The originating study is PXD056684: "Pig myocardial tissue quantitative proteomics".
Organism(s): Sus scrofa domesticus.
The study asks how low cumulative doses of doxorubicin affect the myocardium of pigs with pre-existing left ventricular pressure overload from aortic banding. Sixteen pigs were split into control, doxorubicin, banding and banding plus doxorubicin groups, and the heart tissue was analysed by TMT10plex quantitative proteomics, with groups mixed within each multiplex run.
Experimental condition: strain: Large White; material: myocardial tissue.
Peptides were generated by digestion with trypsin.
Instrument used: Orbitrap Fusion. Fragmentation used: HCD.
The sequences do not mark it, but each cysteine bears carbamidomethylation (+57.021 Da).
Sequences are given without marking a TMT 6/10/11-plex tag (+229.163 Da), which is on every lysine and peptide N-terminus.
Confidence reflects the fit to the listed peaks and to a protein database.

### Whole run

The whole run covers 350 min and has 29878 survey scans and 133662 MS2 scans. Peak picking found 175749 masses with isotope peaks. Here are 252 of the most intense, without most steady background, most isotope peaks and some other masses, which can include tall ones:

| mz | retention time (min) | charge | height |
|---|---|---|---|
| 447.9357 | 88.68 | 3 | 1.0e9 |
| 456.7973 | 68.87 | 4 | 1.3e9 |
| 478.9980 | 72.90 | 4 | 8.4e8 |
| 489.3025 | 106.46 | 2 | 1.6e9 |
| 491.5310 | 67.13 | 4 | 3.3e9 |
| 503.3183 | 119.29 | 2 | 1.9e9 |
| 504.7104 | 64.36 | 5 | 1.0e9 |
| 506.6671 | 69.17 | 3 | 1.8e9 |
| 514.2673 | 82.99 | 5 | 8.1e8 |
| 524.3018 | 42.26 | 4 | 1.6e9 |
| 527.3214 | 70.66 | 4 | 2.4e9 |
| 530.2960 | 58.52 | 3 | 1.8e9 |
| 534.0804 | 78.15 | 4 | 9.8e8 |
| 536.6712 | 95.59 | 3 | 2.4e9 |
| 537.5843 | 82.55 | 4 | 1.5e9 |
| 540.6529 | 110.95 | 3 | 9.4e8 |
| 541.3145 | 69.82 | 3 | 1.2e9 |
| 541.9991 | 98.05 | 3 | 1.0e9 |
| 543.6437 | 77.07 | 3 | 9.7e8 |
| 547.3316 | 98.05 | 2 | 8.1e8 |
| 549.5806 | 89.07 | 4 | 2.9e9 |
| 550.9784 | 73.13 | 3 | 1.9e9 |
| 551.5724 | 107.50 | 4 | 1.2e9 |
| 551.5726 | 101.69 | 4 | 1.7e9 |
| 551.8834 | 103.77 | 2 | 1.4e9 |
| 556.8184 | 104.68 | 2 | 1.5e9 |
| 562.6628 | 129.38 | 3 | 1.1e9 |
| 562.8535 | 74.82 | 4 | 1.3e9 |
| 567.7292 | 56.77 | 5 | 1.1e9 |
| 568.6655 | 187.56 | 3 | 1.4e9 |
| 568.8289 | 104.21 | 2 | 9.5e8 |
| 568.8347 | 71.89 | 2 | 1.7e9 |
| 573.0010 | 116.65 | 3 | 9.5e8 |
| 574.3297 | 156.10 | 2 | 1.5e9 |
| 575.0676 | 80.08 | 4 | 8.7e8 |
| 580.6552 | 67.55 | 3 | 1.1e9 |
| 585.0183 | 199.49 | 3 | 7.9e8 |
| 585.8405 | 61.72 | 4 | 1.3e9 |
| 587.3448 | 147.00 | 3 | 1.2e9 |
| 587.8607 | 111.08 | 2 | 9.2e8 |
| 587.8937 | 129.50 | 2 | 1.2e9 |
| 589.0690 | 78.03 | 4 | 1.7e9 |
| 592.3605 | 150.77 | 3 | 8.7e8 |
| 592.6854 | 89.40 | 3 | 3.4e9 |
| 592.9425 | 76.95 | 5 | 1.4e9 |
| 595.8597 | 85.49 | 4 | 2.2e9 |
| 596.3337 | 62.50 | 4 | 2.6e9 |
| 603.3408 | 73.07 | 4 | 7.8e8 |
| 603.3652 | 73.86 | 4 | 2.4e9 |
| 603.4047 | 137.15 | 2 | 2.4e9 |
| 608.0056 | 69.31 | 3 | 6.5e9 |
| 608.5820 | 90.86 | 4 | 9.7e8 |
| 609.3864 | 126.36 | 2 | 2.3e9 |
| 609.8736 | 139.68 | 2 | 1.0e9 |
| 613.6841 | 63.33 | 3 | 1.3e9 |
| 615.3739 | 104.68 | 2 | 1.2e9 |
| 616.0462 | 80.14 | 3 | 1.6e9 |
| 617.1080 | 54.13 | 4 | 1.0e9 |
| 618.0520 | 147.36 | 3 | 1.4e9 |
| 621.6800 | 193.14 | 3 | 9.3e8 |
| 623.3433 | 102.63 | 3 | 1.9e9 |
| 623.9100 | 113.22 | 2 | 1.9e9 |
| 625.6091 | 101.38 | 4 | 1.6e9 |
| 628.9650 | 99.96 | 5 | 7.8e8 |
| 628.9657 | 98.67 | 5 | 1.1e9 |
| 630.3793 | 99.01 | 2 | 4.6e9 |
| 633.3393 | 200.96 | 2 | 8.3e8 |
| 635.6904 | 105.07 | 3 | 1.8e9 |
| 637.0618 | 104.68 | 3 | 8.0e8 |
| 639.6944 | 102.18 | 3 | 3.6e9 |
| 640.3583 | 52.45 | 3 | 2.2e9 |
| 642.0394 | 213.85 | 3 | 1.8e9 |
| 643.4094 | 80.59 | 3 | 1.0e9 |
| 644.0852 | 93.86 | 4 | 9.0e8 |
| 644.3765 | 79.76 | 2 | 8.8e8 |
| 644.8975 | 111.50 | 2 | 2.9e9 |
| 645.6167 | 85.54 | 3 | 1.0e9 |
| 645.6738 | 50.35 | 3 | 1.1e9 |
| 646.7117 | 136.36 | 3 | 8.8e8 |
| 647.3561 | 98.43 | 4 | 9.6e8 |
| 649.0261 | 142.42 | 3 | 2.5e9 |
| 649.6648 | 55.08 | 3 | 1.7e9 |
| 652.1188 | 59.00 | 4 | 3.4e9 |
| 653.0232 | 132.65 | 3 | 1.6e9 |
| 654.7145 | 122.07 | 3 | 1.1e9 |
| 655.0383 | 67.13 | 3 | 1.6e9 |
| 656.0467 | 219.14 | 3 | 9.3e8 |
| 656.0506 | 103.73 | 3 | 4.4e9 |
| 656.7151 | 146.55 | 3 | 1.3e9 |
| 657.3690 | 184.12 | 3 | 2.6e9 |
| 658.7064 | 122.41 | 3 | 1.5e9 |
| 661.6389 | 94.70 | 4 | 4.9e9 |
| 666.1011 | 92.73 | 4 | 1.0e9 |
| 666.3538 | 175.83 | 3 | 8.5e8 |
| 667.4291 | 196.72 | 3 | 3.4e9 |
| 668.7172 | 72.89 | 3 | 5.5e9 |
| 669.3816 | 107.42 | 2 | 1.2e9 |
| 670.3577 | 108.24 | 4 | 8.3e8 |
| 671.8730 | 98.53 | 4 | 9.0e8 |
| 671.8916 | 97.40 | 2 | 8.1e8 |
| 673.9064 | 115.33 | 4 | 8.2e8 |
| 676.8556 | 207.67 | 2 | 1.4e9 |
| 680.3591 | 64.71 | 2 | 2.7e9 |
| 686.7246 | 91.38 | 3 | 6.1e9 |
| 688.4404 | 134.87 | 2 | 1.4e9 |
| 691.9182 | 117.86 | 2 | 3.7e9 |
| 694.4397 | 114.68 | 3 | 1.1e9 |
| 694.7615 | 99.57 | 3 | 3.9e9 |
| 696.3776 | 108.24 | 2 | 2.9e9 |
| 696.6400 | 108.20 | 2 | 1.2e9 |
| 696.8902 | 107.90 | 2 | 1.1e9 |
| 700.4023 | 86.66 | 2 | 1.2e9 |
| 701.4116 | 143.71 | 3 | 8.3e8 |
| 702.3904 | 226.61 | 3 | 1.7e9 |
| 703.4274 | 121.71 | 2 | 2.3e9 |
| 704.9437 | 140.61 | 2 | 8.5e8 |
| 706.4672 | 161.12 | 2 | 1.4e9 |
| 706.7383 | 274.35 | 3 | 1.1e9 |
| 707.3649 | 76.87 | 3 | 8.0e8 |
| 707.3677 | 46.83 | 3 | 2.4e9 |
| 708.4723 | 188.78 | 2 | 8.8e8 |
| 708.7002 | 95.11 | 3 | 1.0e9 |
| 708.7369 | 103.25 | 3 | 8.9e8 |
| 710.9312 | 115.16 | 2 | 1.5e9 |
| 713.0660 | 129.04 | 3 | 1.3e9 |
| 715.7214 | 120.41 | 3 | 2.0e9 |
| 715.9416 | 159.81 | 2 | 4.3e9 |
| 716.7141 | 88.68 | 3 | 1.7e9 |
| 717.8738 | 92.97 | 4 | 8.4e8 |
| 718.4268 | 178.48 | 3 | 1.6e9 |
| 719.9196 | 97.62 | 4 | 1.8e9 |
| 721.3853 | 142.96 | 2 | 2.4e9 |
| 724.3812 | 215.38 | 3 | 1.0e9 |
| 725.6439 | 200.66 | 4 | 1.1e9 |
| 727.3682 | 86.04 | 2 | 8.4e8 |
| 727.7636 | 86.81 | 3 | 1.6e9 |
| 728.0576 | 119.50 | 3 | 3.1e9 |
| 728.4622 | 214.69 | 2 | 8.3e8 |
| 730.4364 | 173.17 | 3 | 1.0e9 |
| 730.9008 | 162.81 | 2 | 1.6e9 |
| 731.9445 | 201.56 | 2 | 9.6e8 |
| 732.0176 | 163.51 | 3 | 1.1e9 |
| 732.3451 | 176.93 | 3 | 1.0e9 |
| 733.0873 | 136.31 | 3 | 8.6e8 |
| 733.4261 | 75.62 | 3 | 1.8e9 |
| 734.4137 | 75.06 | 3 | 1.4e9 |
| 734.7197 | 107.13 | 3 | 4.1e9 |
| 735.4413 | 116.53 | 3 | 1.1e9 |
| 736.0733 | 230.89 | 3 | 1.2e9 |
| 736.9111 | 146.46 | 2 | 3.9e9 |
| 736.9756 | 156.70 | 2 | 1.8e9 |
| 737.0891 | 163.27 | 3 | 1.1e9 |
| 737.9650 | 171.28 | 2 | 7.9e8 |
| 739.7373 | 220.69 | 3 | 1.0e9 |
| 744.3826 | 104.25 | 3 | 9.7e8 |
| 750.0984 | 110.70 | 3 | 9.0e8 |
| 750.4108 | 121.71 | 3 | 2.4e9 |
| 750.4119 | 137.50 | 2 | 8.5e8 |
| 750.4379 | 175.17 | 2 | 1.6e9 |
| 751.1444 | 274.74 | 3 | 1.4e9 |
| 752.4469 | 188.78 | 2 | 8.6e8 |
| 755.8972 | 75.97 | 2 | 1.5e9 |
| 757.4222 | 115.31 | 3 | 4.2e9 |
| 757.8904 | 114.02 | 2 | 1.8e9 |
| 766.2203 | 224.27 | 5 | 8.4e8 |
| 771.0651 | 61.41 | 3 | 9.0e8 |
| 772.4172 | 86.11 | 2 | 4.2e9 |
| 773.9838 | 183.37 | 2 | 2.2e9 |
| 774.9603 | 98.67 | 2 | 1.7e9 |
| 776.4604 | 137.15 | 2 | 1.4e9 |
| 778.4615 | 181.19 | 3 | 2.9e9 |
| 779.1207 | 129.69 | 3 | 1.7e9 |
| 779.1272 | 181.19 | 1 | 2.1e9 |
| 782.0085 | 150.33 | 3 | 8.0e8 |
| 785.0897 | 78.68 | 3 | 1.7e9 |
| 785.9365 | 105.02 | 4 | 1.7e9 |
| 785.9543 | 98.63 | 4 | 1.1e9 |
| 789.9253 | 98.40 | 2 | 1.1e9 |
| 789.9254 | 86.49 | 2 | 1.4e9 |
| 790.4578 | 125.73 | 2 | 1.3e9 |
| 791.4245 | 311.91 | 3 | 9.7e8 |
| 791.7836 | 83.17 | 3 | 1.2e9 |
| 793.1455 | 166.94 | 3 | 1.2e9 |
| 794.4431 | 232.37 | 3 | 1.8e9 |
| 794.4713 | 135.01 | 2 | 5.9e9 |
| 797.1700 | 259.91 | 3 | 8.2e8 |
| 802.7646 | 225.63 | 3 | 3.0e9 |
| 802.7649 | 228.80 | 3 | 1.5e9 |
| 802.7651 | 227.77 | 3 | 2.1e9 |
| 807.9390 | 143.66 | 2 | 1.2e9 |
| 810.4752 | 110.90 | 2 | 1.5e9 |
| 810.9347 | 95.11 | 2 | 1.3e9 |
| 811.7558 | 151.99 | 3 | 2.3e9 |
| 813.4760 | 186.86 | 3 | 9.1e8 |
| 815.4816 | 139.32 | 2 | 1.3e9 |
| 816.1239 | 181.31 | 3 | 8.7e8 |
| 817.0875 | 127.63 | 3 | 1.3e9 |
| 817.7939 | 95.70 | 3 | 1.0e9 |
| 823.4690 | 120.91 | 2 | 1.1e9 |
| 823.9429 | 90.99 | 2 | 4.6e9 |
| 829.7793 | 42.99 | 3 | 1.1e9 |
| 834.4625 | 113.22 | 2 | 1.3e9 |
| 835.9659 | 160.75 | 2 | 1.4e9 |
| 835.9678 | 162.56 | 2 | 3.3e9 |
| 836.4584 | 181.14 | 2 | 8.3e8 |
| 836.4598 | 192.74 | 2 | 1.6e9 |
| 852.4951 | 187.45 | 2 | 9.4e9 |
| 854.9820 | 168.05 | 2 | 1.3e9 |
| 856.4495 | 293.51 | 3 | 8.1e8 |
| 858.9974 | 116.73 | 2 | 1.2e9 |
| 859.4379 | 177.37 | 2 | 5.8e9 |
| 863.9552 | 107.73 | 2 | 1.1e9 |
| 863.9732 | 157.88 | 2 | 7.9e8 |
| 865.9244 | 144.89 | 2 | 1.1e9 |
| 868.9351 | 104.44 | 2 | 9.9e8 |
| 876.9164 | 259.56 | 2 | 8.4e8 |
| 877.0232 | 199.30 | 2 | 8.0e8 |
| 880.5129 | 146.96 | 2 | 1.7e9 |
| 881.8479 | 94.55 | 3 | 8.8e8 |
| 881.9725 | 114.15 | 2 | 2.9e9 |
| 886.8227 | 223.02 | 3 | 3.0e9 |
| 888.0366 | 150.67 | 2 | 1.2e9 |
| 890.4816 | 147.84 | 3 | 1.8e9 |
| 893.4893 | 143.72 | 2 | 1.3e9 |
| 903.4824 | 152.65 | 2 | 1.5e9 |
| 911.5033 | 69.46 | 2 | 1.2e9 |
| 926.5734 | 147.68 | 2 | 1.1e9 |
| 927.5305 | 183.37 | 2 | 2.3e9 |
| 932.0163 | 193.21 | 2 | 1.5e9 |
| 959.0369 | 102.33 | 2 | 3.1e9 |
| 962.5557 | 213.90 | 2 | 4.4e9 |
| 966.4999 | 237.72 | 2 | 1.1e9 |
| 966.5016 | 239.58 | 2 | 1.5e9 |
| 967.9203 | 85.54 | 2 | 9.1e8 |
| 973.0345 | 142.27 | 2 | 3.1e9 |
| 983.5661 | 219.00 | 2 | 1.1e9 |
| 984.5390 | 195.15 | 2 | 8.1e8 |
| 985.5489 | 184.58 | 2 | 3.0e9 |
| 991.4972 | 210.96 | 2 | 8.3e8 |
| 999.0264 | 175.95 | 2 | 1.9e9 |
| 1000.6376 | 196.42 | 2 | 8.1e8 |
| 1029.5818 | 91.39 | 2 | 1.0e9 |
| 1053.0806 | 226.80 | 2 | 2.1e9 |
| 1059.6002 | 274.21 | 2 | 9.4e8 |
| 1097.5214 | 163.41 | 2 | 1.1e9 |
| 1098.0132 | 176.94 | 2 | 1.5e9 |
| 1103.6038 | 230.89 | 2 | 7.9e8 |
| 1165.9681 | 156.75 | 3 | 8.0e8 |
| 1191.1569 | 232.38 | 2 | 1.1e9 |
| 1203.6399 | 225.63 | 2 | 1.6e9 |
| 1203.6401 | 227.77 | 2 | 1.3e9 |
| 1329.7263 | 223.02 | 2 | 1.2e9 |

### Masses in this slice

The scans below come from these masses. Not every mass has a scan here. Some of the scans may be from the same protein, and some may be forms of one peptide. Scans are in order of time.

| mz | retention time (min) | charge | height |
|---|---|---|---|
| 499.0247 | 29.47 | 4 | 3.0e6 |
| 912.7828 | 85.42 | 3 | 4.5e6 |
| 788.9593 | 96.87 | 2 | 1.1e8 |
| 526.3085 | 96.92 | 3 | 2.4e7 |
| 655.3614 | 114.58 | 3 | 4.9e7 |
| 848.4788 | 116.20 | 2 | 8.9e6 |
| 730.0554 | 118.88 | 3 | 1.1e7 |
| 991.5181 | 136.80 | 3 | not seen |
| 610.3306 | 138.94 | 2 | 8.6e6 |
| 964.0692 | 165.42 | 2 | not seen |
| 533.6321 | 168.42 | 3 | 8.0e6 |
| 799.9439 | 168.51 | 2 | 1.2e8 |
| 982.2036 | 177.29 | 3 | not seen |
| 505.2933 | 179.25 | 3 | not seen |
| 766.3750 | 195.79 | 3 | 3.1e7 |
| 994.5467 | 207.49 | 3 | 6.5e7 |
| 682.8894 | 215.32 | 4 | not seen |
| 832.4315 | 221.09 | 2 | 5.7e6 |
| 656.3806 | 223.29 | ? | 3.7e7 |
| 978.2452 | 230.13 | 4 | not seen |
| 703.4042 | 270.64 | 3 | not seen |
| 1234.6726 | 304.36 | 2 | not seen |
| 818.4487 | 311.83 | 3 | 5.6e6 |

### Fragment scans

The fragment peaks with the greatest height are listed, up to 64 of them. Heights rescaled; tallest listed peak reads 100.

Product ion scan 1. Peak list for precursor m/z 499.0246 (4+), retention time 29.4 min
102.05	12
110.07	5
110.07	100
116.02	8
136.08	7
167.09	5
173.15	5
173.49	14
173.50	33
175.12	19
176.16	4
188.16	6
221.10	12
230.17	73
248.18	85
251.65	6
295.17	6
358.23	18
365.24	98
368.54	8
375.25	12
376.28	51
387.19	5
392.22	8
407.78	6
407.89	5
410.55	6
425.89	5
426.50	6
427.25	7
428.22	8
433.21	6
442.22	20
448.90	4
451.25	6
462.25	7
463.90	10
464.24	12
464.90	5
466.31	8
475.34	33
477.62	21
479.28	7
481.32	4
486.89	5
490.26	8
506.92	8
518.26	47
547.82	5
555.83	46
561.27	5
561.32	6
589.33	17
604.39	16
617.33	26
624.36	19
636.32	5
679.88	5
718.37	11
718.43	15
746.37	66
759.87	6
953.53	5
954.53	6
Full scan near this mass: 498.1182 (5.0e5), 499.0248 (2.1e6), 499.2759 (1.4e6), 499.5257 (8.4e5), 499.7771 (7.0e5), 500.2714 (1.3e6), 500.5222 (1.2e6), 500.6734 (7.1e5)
Potential peptides: no peptide assigned

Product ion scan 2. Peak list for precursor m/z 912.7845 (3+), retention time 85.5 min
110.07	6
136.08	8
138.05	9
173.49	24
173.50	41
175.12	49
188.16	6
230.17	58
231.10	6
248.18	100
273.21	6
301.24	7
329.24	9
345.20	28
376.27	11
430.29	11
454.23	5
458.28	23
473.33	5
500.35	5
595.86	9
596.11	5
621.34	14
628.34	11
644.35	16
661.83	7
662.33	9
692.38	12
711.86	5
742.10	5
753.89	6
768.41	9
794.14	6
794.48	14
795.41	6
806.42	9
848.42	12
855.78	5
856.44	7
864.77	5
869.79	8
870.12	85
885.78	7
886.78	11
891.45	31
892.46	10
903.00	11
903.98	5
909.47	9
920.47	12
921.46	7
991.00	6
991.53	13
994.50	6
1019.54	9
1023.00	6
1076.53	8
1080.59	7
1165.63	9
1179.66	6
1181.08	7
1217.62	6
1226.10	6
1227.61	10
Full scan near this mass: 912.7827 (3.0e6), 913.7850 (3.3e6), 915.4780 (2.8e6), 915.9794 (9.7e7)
Potential peptides: not identified

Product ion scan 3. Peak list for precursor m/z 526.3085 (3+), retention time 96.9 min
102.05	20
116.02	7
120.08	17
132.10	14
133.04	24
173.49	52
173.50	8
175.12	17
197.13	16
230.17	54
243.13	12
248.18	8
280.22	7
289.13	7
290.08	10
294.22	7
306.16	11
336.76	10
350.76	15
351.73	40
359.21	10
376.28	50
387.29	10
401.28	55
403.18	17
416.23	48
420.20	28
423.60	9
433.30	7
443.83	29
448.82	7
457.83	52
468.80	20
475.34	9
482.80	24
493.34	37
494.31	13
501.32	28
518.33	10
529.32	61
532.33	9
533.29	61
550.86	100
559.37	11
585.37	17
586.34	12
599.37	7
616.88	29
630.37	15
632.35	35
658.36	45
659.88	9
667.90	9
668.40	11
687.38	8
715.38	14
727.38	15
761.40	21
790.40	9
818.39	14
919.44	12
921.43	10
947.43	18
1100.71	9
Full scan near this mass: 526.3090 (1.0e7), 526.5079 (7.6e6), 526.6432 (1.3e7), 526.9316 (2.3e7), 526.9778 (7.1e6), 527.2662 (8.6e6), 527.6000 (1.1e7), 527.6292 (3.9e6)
Potential peptides:
* KITIADCGQI: 99%
Peak annotations:
132.10	y1
133.04	imm. C(cam)
230.17	cleaved tag
243.13	y2-NH3
294.22	b1^2
350.76	b2^2
401.28	b3^2
448.82	b4-H2O^2
457.83	b4^2
493.34	b5^2
550.86	b6^2
1100.71	b6
Likely co-fragmented peptide: EGIECEVINMR, charge 3, m/z 526.93; its peaks: y1 175.12, y2 306.16, b2 416.23, y3 420.20, b3 529.32, y4 533.29, y5 632.35, b4 658.36, y6 761.40, b5 818.39, y7 921.43, b6 947.43

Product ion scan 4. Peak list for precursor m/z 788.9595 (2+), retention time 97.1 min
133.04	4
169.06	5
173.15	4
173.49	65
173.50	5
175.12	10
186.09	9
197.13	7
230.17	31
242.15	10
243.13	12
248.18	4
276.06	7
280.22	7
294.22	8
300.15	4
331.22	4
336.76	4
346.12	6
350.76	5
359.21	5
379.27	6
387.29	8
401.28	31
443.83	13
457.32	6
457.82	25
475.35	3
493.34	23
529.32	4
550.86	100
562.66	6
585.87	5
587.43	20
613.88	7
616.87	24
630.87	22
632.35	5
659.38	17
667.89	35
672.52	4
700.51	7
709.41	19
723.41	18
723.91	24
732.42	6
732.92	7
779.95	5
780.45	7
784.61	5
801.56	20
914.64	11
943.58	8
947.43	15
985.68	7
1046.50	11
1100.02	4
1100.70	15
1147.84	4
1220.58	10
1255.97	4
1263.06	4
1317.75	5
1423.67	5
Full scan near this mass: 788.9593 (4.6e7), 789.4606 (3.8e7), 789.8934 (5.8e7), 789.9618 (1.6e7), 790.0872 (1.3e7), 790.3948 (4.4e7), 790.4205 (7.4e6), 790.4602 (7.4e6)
Same neutral mass as scan 3, in a different charge state and at about the same time. Recurring here: that scan's b5^2, b6 and b6^2.
Potential peptides:
* KITIADCGQI: 99%
Peak annotations:
133.04	imm. C(cam)
230.17	cleaved tag
242.15	y2-H2O
243.13	y2-NH3
300.15	y3-NH3
346.12	int(CGQ)
493.34	b5^2
550.86	b6^2
587.43	b1
630.87	b7^2
659.38	b8^2
672.52	a2
700.51	b2
723.41	b9^2
723.91	b9^2 13C
779.95	precursor-H2O^2
780.45	precursor-NH3^2
801.56	b3
914.64	b4
985.68	b5
1100.70	b6
1317.75	b8
Likely co-fragmented peptide: EGIECEVINMR, charge 2, m/z 789.89; its peaks: y1 175.12, b3 529.32, y5 632.35, b6 947.43, b7 1046.50, y10 1220.58

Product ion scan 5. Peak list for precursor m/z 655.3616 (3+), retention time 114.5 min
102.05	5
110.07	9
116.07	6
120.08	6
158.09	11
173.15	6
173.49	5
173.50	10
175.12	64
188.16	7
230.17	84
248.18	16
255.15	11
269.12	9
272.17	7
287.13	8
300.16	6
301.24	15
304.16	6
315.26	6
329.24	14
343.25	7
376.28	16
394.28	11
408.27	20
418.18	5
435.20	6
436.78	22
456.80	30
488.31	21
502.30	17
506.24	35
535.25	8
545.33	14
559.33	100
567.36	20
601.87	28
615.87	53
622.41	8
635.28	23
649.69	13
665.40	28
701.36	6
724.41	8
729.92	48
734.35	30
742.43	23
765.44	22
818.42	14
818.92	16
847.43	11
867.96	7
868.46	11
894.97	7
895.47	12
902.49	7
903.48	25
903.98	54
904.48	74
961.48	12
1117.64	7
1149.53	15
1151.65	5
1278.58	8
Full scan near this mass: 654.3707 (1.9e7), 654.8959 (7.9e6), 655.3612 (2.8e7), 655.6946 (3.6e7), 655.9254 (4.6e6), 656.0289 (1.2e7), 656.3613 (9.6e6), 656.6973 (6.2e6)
Potential peptides:
* VKEGMNIVEAMER: 99%
Peak annotations:
102.05	imm. E
158.09	y1-NH3
175.12	y1
230.17	cleaved tag
287.13	y2-NH3
300.16	int(VEA)
301.24	a1
304.16	y2
329.24	b1
408.27	b3^2
418.18	y3-NH3
435.20	y3
436.78	b4^2
502.30	b5^2
506.24	y4
559.33	b6^2
615.87	b7^2
635.28	y5
649.69	precursor-NH3^3
665.40	b8^2
729.92	b9^2
734.35	y6
765.44	b10^2
818.42	y12^2
818.92	y12^2 13C
847.43	y7
961.48	y8
1117.64	b6
1149.53	y10
1278.58	y11

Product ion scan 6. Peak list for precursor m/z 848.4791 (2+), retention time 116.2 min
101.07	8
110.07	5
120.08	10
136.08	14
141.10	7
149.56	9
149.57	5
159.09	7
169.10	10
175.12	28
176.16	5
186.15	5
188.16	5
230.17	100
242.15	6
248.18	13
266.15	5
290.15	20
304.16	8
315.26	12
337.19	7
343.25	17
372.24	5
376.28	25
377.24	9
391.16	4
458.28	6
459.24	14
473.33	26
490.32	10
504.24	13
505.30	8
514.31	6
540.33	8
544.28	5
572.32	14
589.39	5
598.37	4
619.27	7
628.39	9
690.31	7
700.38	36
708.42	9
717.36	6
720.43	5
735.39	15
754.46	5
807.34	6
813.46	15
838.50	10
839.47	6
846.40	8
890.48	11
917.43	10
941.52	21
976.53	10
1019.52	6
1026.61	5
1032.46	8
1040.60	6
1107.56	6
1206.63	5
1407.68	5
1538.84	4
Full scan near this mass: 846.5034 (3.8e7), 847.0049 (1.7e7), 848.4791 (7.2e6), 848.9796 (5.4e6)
Potential peptides:
* FQTEIQMVNK: 99%
Peak annotations:
101.07	imm. Q
120.08	imm. F
230.17	cleaved tag
376.28	y1
377.24	b1
490.32	y2
505.30	b2
589.39	y3
720.43	y4
735.39	b4
839.47	precursor-H2O^2
976.53	b6
1107.56	b7
1206.63	b8

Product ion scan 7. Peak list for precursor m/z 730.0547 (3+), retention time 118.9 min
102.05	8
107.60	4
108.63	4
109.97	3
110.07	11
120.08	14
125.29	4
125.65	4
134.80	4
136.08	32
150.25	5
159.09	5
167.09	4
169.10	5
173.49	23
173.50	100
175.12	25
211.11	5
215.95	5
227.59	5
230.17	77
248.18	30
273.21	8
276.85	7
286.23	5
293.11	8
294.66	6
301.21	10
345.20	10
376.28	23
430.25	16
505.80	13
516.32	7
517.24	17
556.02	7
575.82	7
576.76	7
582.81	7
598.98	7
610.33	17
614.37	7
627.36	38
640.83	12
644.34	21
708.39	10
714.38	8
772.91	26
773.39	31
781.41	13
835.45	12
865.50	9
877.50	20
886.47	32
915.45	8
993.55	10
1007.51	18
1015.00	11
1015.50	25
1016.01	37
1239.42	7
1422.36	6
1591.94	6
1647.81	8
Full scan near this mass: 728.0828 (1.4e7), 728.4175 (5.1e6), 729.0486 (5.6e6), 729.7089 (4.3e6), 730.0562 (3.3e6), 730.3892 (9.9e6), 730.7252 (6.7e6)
Potential peptides:
* AEVDELYEQVRPLGQGR: 99%
Peak annotations:
102.05	imm. E
136.08	imm. Y
175.12	y1
230.17	cleaved tag
273.21	a1
301.21	b1
430.25	b2
505.80	y9^2
610.33	y6-NH3
627.36	y6
644.34	b4
708.39	y12^2
772.91	y13^2
773.39	b5
781.41	b11^2
865.50	y8-NH3
886.47	b6
993.55	y9-NH3

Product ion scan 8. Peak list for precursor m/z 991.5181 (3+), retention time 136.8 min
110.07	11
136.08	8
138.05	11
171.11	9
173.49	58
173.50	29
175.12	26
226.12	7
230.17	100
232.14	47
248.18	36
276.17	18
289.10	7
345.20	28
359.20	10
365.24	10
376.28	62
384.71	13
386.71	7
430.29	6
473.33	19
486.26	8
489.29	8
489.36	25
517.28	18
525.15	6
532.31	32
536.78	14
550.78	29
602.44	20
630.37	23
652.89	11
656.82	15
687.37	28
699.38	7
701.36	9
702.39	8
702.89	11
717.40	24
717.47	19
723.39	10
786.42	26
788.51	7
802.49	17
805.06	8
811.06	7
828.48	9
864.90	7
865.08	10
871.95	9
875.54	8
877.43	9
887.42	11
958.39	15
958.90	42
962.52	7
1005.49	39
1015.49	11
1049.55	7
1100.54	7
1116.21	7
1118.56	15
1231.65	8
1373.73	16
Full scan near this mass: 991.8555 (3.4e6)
Potential peptides: none found

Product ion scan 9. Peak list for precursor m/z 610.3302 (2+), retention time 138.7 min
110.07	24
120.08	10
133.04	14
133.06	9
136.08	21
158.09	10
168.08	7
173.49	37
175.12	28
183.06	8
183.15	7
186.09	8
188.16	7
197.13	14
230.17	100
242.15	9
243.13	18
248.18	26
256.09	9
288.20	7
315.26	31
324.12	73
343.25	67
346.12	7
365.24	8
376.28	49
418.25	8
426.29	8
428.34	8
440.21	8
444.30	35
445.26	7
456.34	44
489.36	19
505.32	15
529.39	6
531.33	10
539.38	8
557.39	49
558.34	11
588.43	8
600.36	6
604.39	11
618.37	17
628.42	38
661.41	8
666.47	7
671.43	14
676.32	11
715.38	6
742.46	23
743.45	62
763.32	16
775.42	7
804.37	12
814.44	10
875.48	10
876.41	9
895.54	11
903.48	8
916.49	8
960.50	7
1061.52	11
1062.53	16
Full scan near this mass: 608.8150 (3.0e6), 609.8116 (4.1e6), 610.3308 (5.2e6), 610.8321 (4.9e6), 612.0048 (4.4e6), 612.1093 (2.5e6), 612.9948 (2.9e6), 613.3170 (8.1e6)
Relative to scan 4, this peptide measures about 357.26 Da lighter. Shifted by that mass: that scan's b2 to 343.25 (b1 here), b3 to 444.30 (b2 here), b4 to 557.39 (b3 here), b5 to 628.42 (b4 here), b6 to 743.45 (b5 here).
Potential peptides:
* ITIADCGQI: 99%
Peak annotations:
133.04	imm. C(cam)
230.17	cleaved tag
242.15	y2-H2O
243.13	y2-NH3
315.26	a1
343.25	b1
346.12	int(CGQ)
426.29	b2-H2O
444.30	b2
529.39	a3
539.38	b3-H2O
557.39	b3
628.42	b4
743.45	b5
875.48	a6
903.48	b6
960.50	b7

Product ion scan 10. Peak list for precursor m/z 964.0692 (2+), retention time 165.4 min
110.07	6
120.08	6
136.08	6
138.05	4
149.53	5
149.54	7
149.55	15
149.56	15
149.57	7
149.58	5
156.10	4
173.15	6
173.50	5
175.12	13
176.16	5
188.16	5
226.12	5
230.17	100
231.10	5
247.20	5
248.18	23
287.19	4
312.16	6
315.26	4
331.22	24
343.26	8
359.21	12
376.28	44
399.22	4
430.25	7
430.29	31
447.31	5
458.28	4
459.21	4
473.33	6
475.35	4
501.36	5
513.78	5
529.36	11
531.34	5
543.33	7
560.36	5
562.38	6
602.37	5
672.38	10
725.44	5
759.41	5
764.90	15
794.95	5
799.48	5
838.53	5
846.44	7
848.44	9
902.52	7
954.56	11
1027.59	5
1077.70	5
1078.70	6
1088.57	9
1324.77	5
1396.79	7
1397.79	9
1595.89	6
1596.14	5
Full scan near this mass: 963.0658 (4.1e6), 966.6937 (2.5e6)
Potential peptides: none found

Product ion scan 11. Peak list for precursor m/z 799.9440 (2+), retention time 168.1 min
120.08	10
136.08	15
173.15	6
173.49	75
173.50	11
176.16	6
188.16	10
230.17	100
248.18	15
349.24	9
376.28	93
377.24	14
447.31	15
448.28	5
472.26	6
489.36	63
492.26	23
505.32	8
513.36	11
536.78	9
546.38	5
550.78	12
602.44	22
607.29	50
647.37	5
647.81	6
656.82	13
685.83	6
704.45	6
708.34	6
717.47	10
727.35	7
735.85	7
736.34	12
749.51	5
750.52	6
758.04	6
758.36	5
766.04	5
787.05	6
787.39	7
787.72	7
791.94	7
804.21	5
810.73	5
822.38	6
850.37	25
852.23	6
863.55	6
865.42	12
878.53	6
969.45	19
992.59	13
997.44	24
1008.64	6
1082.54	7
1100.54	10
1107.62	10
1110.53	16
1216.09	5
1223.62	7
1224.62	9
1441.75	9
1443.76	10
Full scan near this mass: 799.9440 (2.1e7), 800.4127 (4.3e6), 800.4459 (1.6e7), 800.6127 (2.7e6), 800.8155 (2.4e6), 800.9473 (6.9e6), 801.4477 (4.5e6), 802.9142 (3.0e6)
Potential peptides:
* FDDENFILK: 99%
Peak annotations:
120.08	imm. F
230.17	cleaved tag
349.24	a1
376.28	y1
377.24	b1
489.36	y2
492.26	b2
602.44	y3
607.29	b3
708.34	a4
736.34	b4
749.51	y4
822.38	a5
850.37	b5
863.55	y5
969.45	a6
992.59	y6
997.44	b6
1082.54	a7
1107.62	y7
1110.53	b7
1223.62	b8
1224.62	b8 13C

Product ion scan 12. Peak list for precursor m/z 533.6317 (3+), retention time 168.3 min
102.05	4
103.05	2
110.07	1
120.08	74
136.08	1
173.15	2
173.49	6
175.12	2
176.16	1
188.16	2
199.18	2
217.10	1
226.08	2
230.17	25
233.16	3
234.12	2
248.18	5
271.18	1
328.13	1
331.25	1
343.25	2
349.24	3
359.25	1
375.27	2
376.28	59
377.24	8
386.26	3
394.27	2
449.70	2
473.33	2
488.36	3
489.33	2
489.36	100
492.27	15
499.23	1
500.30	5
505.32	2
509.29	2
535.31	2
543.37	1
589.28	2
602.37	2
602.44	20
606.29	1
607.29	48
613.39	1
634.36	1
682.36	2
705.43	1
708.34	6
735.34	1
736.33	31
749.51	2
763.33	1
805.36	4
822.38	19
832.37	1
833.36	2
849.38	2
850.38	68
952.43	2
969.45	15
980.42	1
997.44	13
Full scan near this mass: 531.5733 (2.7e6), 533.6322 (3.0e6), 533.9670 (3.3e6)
The same neutral mass as scan 11, at another charge and at about the same time. Recurring here: that scan's b3, b4, b5, b6, y1, y2, y3 and y4.
Potential peptides:
* FDDENFILK: 99%
Peak annotations:
102.05	imm. E
120.08	imm. F
230.17	cleaved tag
349.24	a1
359.25	y1-NH3
376.28	y1
377.24	b1
489.36	y2
492.27	b2
589.28	b3-H2O
602.44	y3
607.29	b3
708.34	a4
736.33	b4
749.51	y4
822.38	a5
832.37	b5-H2O
833.36	b5-NH3
850.38	b5
969.45	a6
980.42	b6-NH3
997.44	b6

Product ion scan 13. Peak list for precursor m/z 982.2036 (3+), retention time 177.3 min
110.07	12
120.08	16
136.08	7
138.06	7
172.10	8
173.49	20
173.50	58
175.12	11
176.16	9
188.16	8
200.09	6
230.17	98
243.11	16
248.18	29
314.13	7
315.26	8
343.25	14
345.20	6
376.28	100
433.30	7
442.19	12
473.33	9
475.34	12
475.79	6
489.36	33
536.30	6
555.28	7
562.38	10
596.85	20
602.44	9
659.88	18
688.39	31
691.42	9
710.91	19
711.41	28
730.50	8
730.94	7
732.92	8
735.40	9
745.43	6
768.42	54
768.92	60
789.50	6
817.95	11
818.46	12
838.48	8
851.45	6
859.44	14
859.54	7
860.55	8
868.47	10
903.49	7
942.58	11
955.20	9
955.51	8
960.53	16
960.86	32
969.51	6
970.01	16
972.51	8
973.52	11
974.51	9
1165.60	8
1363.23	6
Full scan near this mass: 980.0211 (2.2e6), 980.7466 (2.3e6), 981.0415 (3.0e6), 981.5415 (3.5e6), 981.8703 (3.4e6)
Potential peptides:
* KSSVITEDGLVQDEFFESVK: 90%
Peak annotations:
120.08	imm. F
230.17	cleaved tag
376.28	y1
475.34	y2
562.38	y3
659.88	b8^2
688.39	b9^2
691.42	y4
838.48	y5

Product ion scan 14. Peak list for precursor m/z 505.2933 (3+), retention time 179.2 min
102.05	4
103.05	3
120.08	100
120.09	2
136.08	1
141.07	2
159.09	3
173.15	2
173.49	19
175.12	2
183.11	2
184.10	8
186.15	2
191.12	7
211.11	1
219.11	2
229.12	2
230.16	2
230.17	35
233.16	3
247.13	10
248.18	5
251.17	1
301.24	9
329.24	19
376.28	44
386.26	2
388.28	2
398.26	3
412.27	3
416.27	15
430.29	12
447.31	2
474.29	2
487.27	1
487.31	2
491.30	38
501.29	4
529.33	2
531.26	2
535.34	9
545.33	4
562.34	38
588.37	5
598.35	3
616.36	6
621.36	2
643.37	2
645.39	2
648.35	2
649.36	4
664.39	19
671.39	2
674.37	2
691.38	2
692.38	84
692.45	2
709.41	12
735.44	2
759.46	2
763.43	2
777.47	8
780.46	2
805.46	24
Potential peptides:
* VSFELFADK: 99%
Peak annotations:
102.05	imm. E
120.08	imm. F
191.12	int(FA-CO)
219.11	int(FA)
230.17	cleaved tag
301.24	a1
329.24	b1
376.28	y1
388.28	a2
398.26	b2-H2O
416.27	b2
491.30	y2
535.34	a3
545.33	b3-H2O
562.34	y3
664.39	a4
674.37	b4-H2O
692.38	b4
709.41	y4
777.47	a5
805.46	b5

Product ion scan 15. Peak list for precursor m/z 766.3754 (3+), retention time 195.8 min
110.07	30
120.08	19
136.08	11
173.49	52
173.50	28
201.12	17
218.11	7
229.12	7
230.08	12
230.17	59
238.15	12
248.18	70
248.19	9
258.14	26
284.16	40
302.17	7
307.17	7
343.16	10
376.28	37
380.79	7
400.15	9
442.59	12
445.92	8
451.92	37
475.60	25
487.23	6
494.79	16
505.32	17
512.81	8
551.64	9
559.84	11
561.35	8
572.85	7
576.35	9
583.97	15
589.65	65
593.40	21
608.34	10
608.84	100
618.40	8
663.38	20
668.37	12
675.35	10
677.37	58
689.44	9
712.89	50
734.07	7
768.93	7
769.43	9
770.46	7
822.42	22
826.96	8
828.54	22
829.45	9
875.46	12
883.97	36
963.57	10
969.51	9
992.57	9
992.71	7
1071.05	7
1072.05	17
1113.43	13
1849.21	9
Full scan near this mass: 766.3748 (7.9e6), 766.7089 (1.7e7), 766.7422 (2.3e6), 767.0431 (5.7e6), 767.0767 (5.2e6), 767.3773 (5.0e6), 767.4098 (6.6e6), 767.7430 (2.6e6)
Potential peptides: none found

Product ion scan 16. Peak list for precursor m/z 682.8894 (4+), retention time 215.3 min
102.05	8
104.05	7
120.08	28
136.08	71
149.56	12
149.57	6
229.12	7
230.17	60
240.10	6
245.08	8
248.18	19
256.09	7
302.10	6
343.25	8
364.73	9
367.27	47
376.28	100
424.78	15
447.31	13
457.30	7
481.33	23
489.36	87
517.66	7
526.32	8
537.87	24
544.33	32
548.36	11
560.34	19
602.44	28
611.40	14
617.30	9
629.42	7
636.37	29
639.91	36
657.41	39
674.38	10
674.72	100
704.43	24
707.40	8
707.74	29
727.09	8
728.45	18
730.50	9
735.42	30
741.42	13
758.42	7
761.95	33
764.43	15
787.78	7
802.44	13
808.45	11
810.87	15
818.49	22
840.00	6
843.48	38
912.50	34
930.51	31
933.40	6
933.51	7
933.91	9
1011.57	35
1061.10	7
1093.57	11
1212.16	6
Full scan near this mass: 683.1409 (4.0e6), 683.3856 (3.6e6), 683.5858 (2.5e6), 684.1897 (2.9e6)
Potential peptides:
* LGGSLADSYLDEGFLLDKK: 99%
Peak annotations:
102.05	imm. E
120.08	imm. F
136.08	imm. Y
229.12	int(LD)
230.17	cleaved tag
245.08	int(DE)
302.10	int(DEG)
343.25	b1
367.27	y2^2
376.28	y1
424.78	y3^2
457.30	b3
481.33	y4^2
526.32	b4-H2O
537.87	y5^2
544.33	b4
611.40	y6^2
629.42	a5
639.91	y7^2
657.41	b5
704.43	y8^2
728.45	b6
761.95	y9^2
818.49	y10^2
843.48	b7
912.50	b8-H2O
930.51	b8
1093.57	b9

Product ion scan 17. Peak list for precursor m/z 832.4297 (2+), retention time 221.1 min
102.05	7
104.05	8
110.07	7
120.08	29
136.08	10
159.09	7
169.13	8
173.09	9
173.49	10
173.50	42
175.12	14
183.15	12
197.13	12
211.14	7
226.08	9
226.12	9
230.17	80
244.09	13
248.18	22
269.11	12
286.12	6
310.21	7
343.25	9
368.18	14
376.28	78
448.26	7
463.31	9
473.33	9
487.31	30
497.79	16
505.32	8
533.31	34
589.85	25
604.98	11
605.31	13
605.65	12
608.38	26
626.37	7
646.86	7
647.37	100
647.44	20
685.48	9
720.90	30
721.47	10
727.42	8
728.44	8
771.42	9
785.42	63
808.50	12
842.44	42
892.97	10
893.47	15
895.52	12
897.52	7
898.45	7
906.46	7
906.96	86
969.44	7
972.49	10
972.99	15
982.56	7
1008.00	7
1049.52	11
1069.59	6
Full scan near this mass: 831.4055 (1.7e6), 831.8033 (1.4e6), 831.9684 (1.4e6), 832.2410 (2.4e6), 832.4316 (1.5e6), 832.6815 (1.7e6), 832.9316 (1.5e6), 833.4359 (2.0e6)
Potential peptides:
* ISPEDAGFAESRR: 45%
Peak annotations:
102.05	imm. E
120.08	imm. F
175.12	y1
230.17	cleaved tag
343.25	b1
842.44	b6

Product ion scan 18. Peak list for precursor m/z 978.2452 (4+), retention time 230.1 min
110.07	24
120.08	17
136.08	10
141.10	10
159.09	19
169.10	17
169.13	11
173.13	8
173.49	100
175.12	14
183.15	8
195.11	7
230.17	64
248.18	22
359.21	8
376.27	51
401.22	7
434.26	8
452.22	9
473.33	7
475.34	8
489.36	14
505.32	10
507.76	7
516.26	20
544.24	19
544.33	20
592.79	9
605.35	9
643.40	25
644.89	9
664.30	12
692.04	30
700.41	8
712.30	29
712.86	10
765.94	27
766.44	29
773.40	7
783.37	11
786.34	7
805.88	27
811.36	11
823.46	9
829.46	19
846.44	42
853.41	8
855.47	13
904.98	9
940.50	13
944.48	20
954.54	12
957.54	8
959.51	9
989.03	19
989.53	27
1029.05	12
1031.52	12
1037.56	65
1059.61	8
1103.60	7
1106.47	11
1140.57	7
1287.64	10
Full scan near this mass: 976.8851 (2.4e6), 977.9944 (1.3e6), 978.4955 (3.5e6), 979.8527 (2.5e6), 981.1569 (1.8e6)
Potential peptides: none found

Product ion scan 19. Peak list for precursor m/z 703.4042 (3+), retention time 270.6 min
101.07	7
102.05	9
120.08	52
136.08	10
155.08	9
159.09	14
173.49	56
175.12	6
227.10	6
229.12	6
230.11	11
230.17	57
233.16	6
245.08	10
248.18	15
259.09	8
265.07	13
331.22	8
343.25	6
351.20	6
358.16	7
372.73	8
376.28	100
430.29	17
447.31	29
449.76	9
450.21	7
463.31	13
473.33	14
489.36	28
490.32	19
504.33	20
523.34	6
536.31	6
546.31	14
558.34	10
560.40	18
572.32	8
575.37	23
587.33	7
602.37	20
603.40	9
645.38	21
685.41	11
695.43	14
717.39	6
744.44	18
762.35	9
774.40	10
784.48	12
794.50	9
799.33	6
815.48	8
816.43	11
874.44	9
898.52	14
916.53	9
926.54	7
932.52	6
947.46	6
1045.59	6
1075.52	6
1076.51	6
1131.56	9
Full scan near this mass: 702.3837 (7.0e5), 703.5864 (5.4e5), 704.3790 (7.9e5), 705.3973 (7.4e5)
Potential peptides:
* TSQVVATFLDELAQK: 99%
Peak annotations:
101.07	imm. Q
102.05	imm. E
120.08	imm. F
230.17	cleaved tag
331.22	b1
358.16	int(LDE)
376.28	y1
504.33	y2
546.31	b3
558.34	y3-NH3
575.37	y3
645.38	b4
744.44	b5
815.48	b6
898.52	b7-H2O
916.53	b7
932.52	y6

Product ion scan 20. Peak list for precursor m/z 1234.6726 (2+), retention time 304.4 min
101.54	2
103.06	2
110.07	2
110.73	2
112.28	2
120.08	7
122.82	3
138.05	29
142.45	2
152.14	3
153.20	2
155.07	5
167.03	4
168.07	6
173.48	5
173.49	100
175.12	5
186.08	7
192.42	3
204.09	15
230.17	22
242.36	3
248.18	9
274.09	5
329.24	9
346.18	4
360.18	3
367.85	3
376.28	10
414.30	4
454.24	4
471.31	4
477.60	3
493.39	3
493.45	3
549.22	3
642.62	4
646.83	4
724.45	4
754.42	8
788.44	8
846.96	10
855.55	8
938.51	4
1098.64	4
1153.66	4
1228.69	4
Potential peptides: none found

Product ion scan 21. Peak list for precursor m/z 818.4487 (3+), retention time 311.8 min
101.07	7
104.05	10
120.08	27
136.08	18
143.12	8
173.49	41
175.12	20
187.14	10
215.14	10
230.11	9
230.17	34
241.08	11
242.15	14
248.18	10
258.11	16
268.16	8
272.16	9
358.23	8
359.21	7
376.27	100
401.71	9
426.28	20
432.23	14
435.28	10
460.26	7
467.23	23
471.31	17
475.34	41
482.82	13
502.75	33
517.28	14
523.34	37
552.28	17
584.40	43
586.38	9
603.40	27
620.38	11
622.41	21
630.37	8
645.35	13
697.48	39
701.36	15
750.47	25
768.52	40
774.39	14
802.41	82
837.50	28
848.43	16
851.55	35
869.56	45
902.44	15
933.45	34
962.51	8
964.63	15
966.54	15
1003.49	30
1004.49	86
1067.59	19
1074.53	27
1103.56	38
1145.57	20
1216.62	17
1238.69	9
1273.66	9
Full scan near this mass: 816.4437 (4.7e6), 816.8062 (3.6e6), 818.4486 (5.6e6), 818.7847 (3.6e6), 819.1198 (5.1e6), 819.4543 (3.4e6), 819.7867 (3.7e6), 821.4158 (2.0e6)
Potential peptides:
* EGTIGDMAVLGITESFQVK: 99%
Peak annotations:
101.07	imm. Q
104.05	imm. M
120.08	imm. F
187.14	int(TI-CO)
215.14	int(TI)
230.17	cleaved tag
272.16	int(GTI)
359.21	b1
376.27	y1
475.34	y2
517.28	b3
586.38	y3-NH3
603.40	y3
630.37	b4
750.47	y4
802.41	b6
837.50	y5
933.45	b7
966.54	y6
1004.49	b8
1067.59	y7
1103.56	b9
1273.66	b11
Likely co-fragmented peptide: QLLLATLQEAAATQENVAWR, charge 3, m/z 819.12; its peaks: y1 175.12, y3 432.23, b2 471.31, b3 584.40, y5 645.35, b4 697.48, b5 768.52, y6 774.39, b6 869.56, y7 902.44, y8 1003.49, y9 1074.53, y10 1145.57

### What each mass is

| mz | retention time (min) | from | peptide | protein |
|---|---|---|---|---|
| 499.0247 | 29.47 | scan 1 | unlabelled | - |
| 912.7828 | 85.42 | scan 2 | unlabelled | - |
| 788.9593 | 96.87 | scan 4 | KITIADCGQI | PPIA |
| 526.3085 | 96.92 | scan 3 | KITIADCGQI | PPIA |
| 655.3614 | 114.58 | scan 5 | VKEGMNIVEAMER | PPIA |
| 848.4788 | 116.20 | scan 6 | FQTEIQMVNK | Aspartate--tRNA ligase, cytoplasmic (F1S0D9) |
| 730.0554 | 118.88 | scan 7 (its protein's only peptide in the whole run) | AEVDELYEQVRPLGQGR | Serine/threonine-protein kinase SBK2 (A0A8D1S5X0) (rests on one peptide) |
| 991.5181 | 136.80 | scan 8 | unlabelled | - |
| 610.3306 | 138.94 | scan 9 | ITIADCGQI | PPIA |
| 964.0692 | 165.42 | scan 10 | unlabelled | - |
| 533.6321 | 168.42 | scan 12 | FDDENFILK | PPIA |
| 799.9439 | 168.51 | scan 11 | FDDENFILK | PPIA |
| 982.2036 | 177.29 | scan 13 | KSSVITEDGLVQDEFFESVK | LNPEP |
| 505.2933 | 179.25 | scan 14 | VSFELFADK | PPIA |
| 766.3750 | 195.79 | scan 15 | unlabelled | - |
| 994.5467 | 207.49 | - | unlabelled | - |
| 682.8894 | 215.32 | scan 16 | LGGSLADSYLDEGFLLDKK | CCT2 |
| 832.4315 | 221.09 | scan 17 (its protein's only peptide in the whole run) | ISPEDAGFAESRR (only a guess) | Tubulin-specific chaperone D (A0A481B9W3), if the peptide is right (rests on one peptide) |
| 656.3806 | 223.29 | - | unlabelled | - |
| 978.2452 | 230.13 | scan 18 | unlabelled | - |
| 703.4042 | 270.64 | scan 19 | TSQVVATFLDELAQK | Thimet oligopeptidase (A0A4X1VTF8) |
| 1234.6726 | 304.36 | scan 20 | unlabelled | - |
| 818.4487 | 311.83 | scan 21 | EGTIGDMAVLGITESFQVK | CCT2 |

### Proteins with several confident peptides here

- Scans 3, 4, 5, 9, 11, 12 and 14: 5 peptides of Peptidyl-prolyl cis-trans isomerase A (PPIA, P62936). These scans cover residues 20-28, 83-91, 132-144 and 155-164 of its 164 residues.
- Scans 16 and 21: 2 peptides of T-complex protein 1 subunit beta (CCT2, A0A8D1SFY2). These scans cover residues 214-232 and 491-509 of its 544 residues.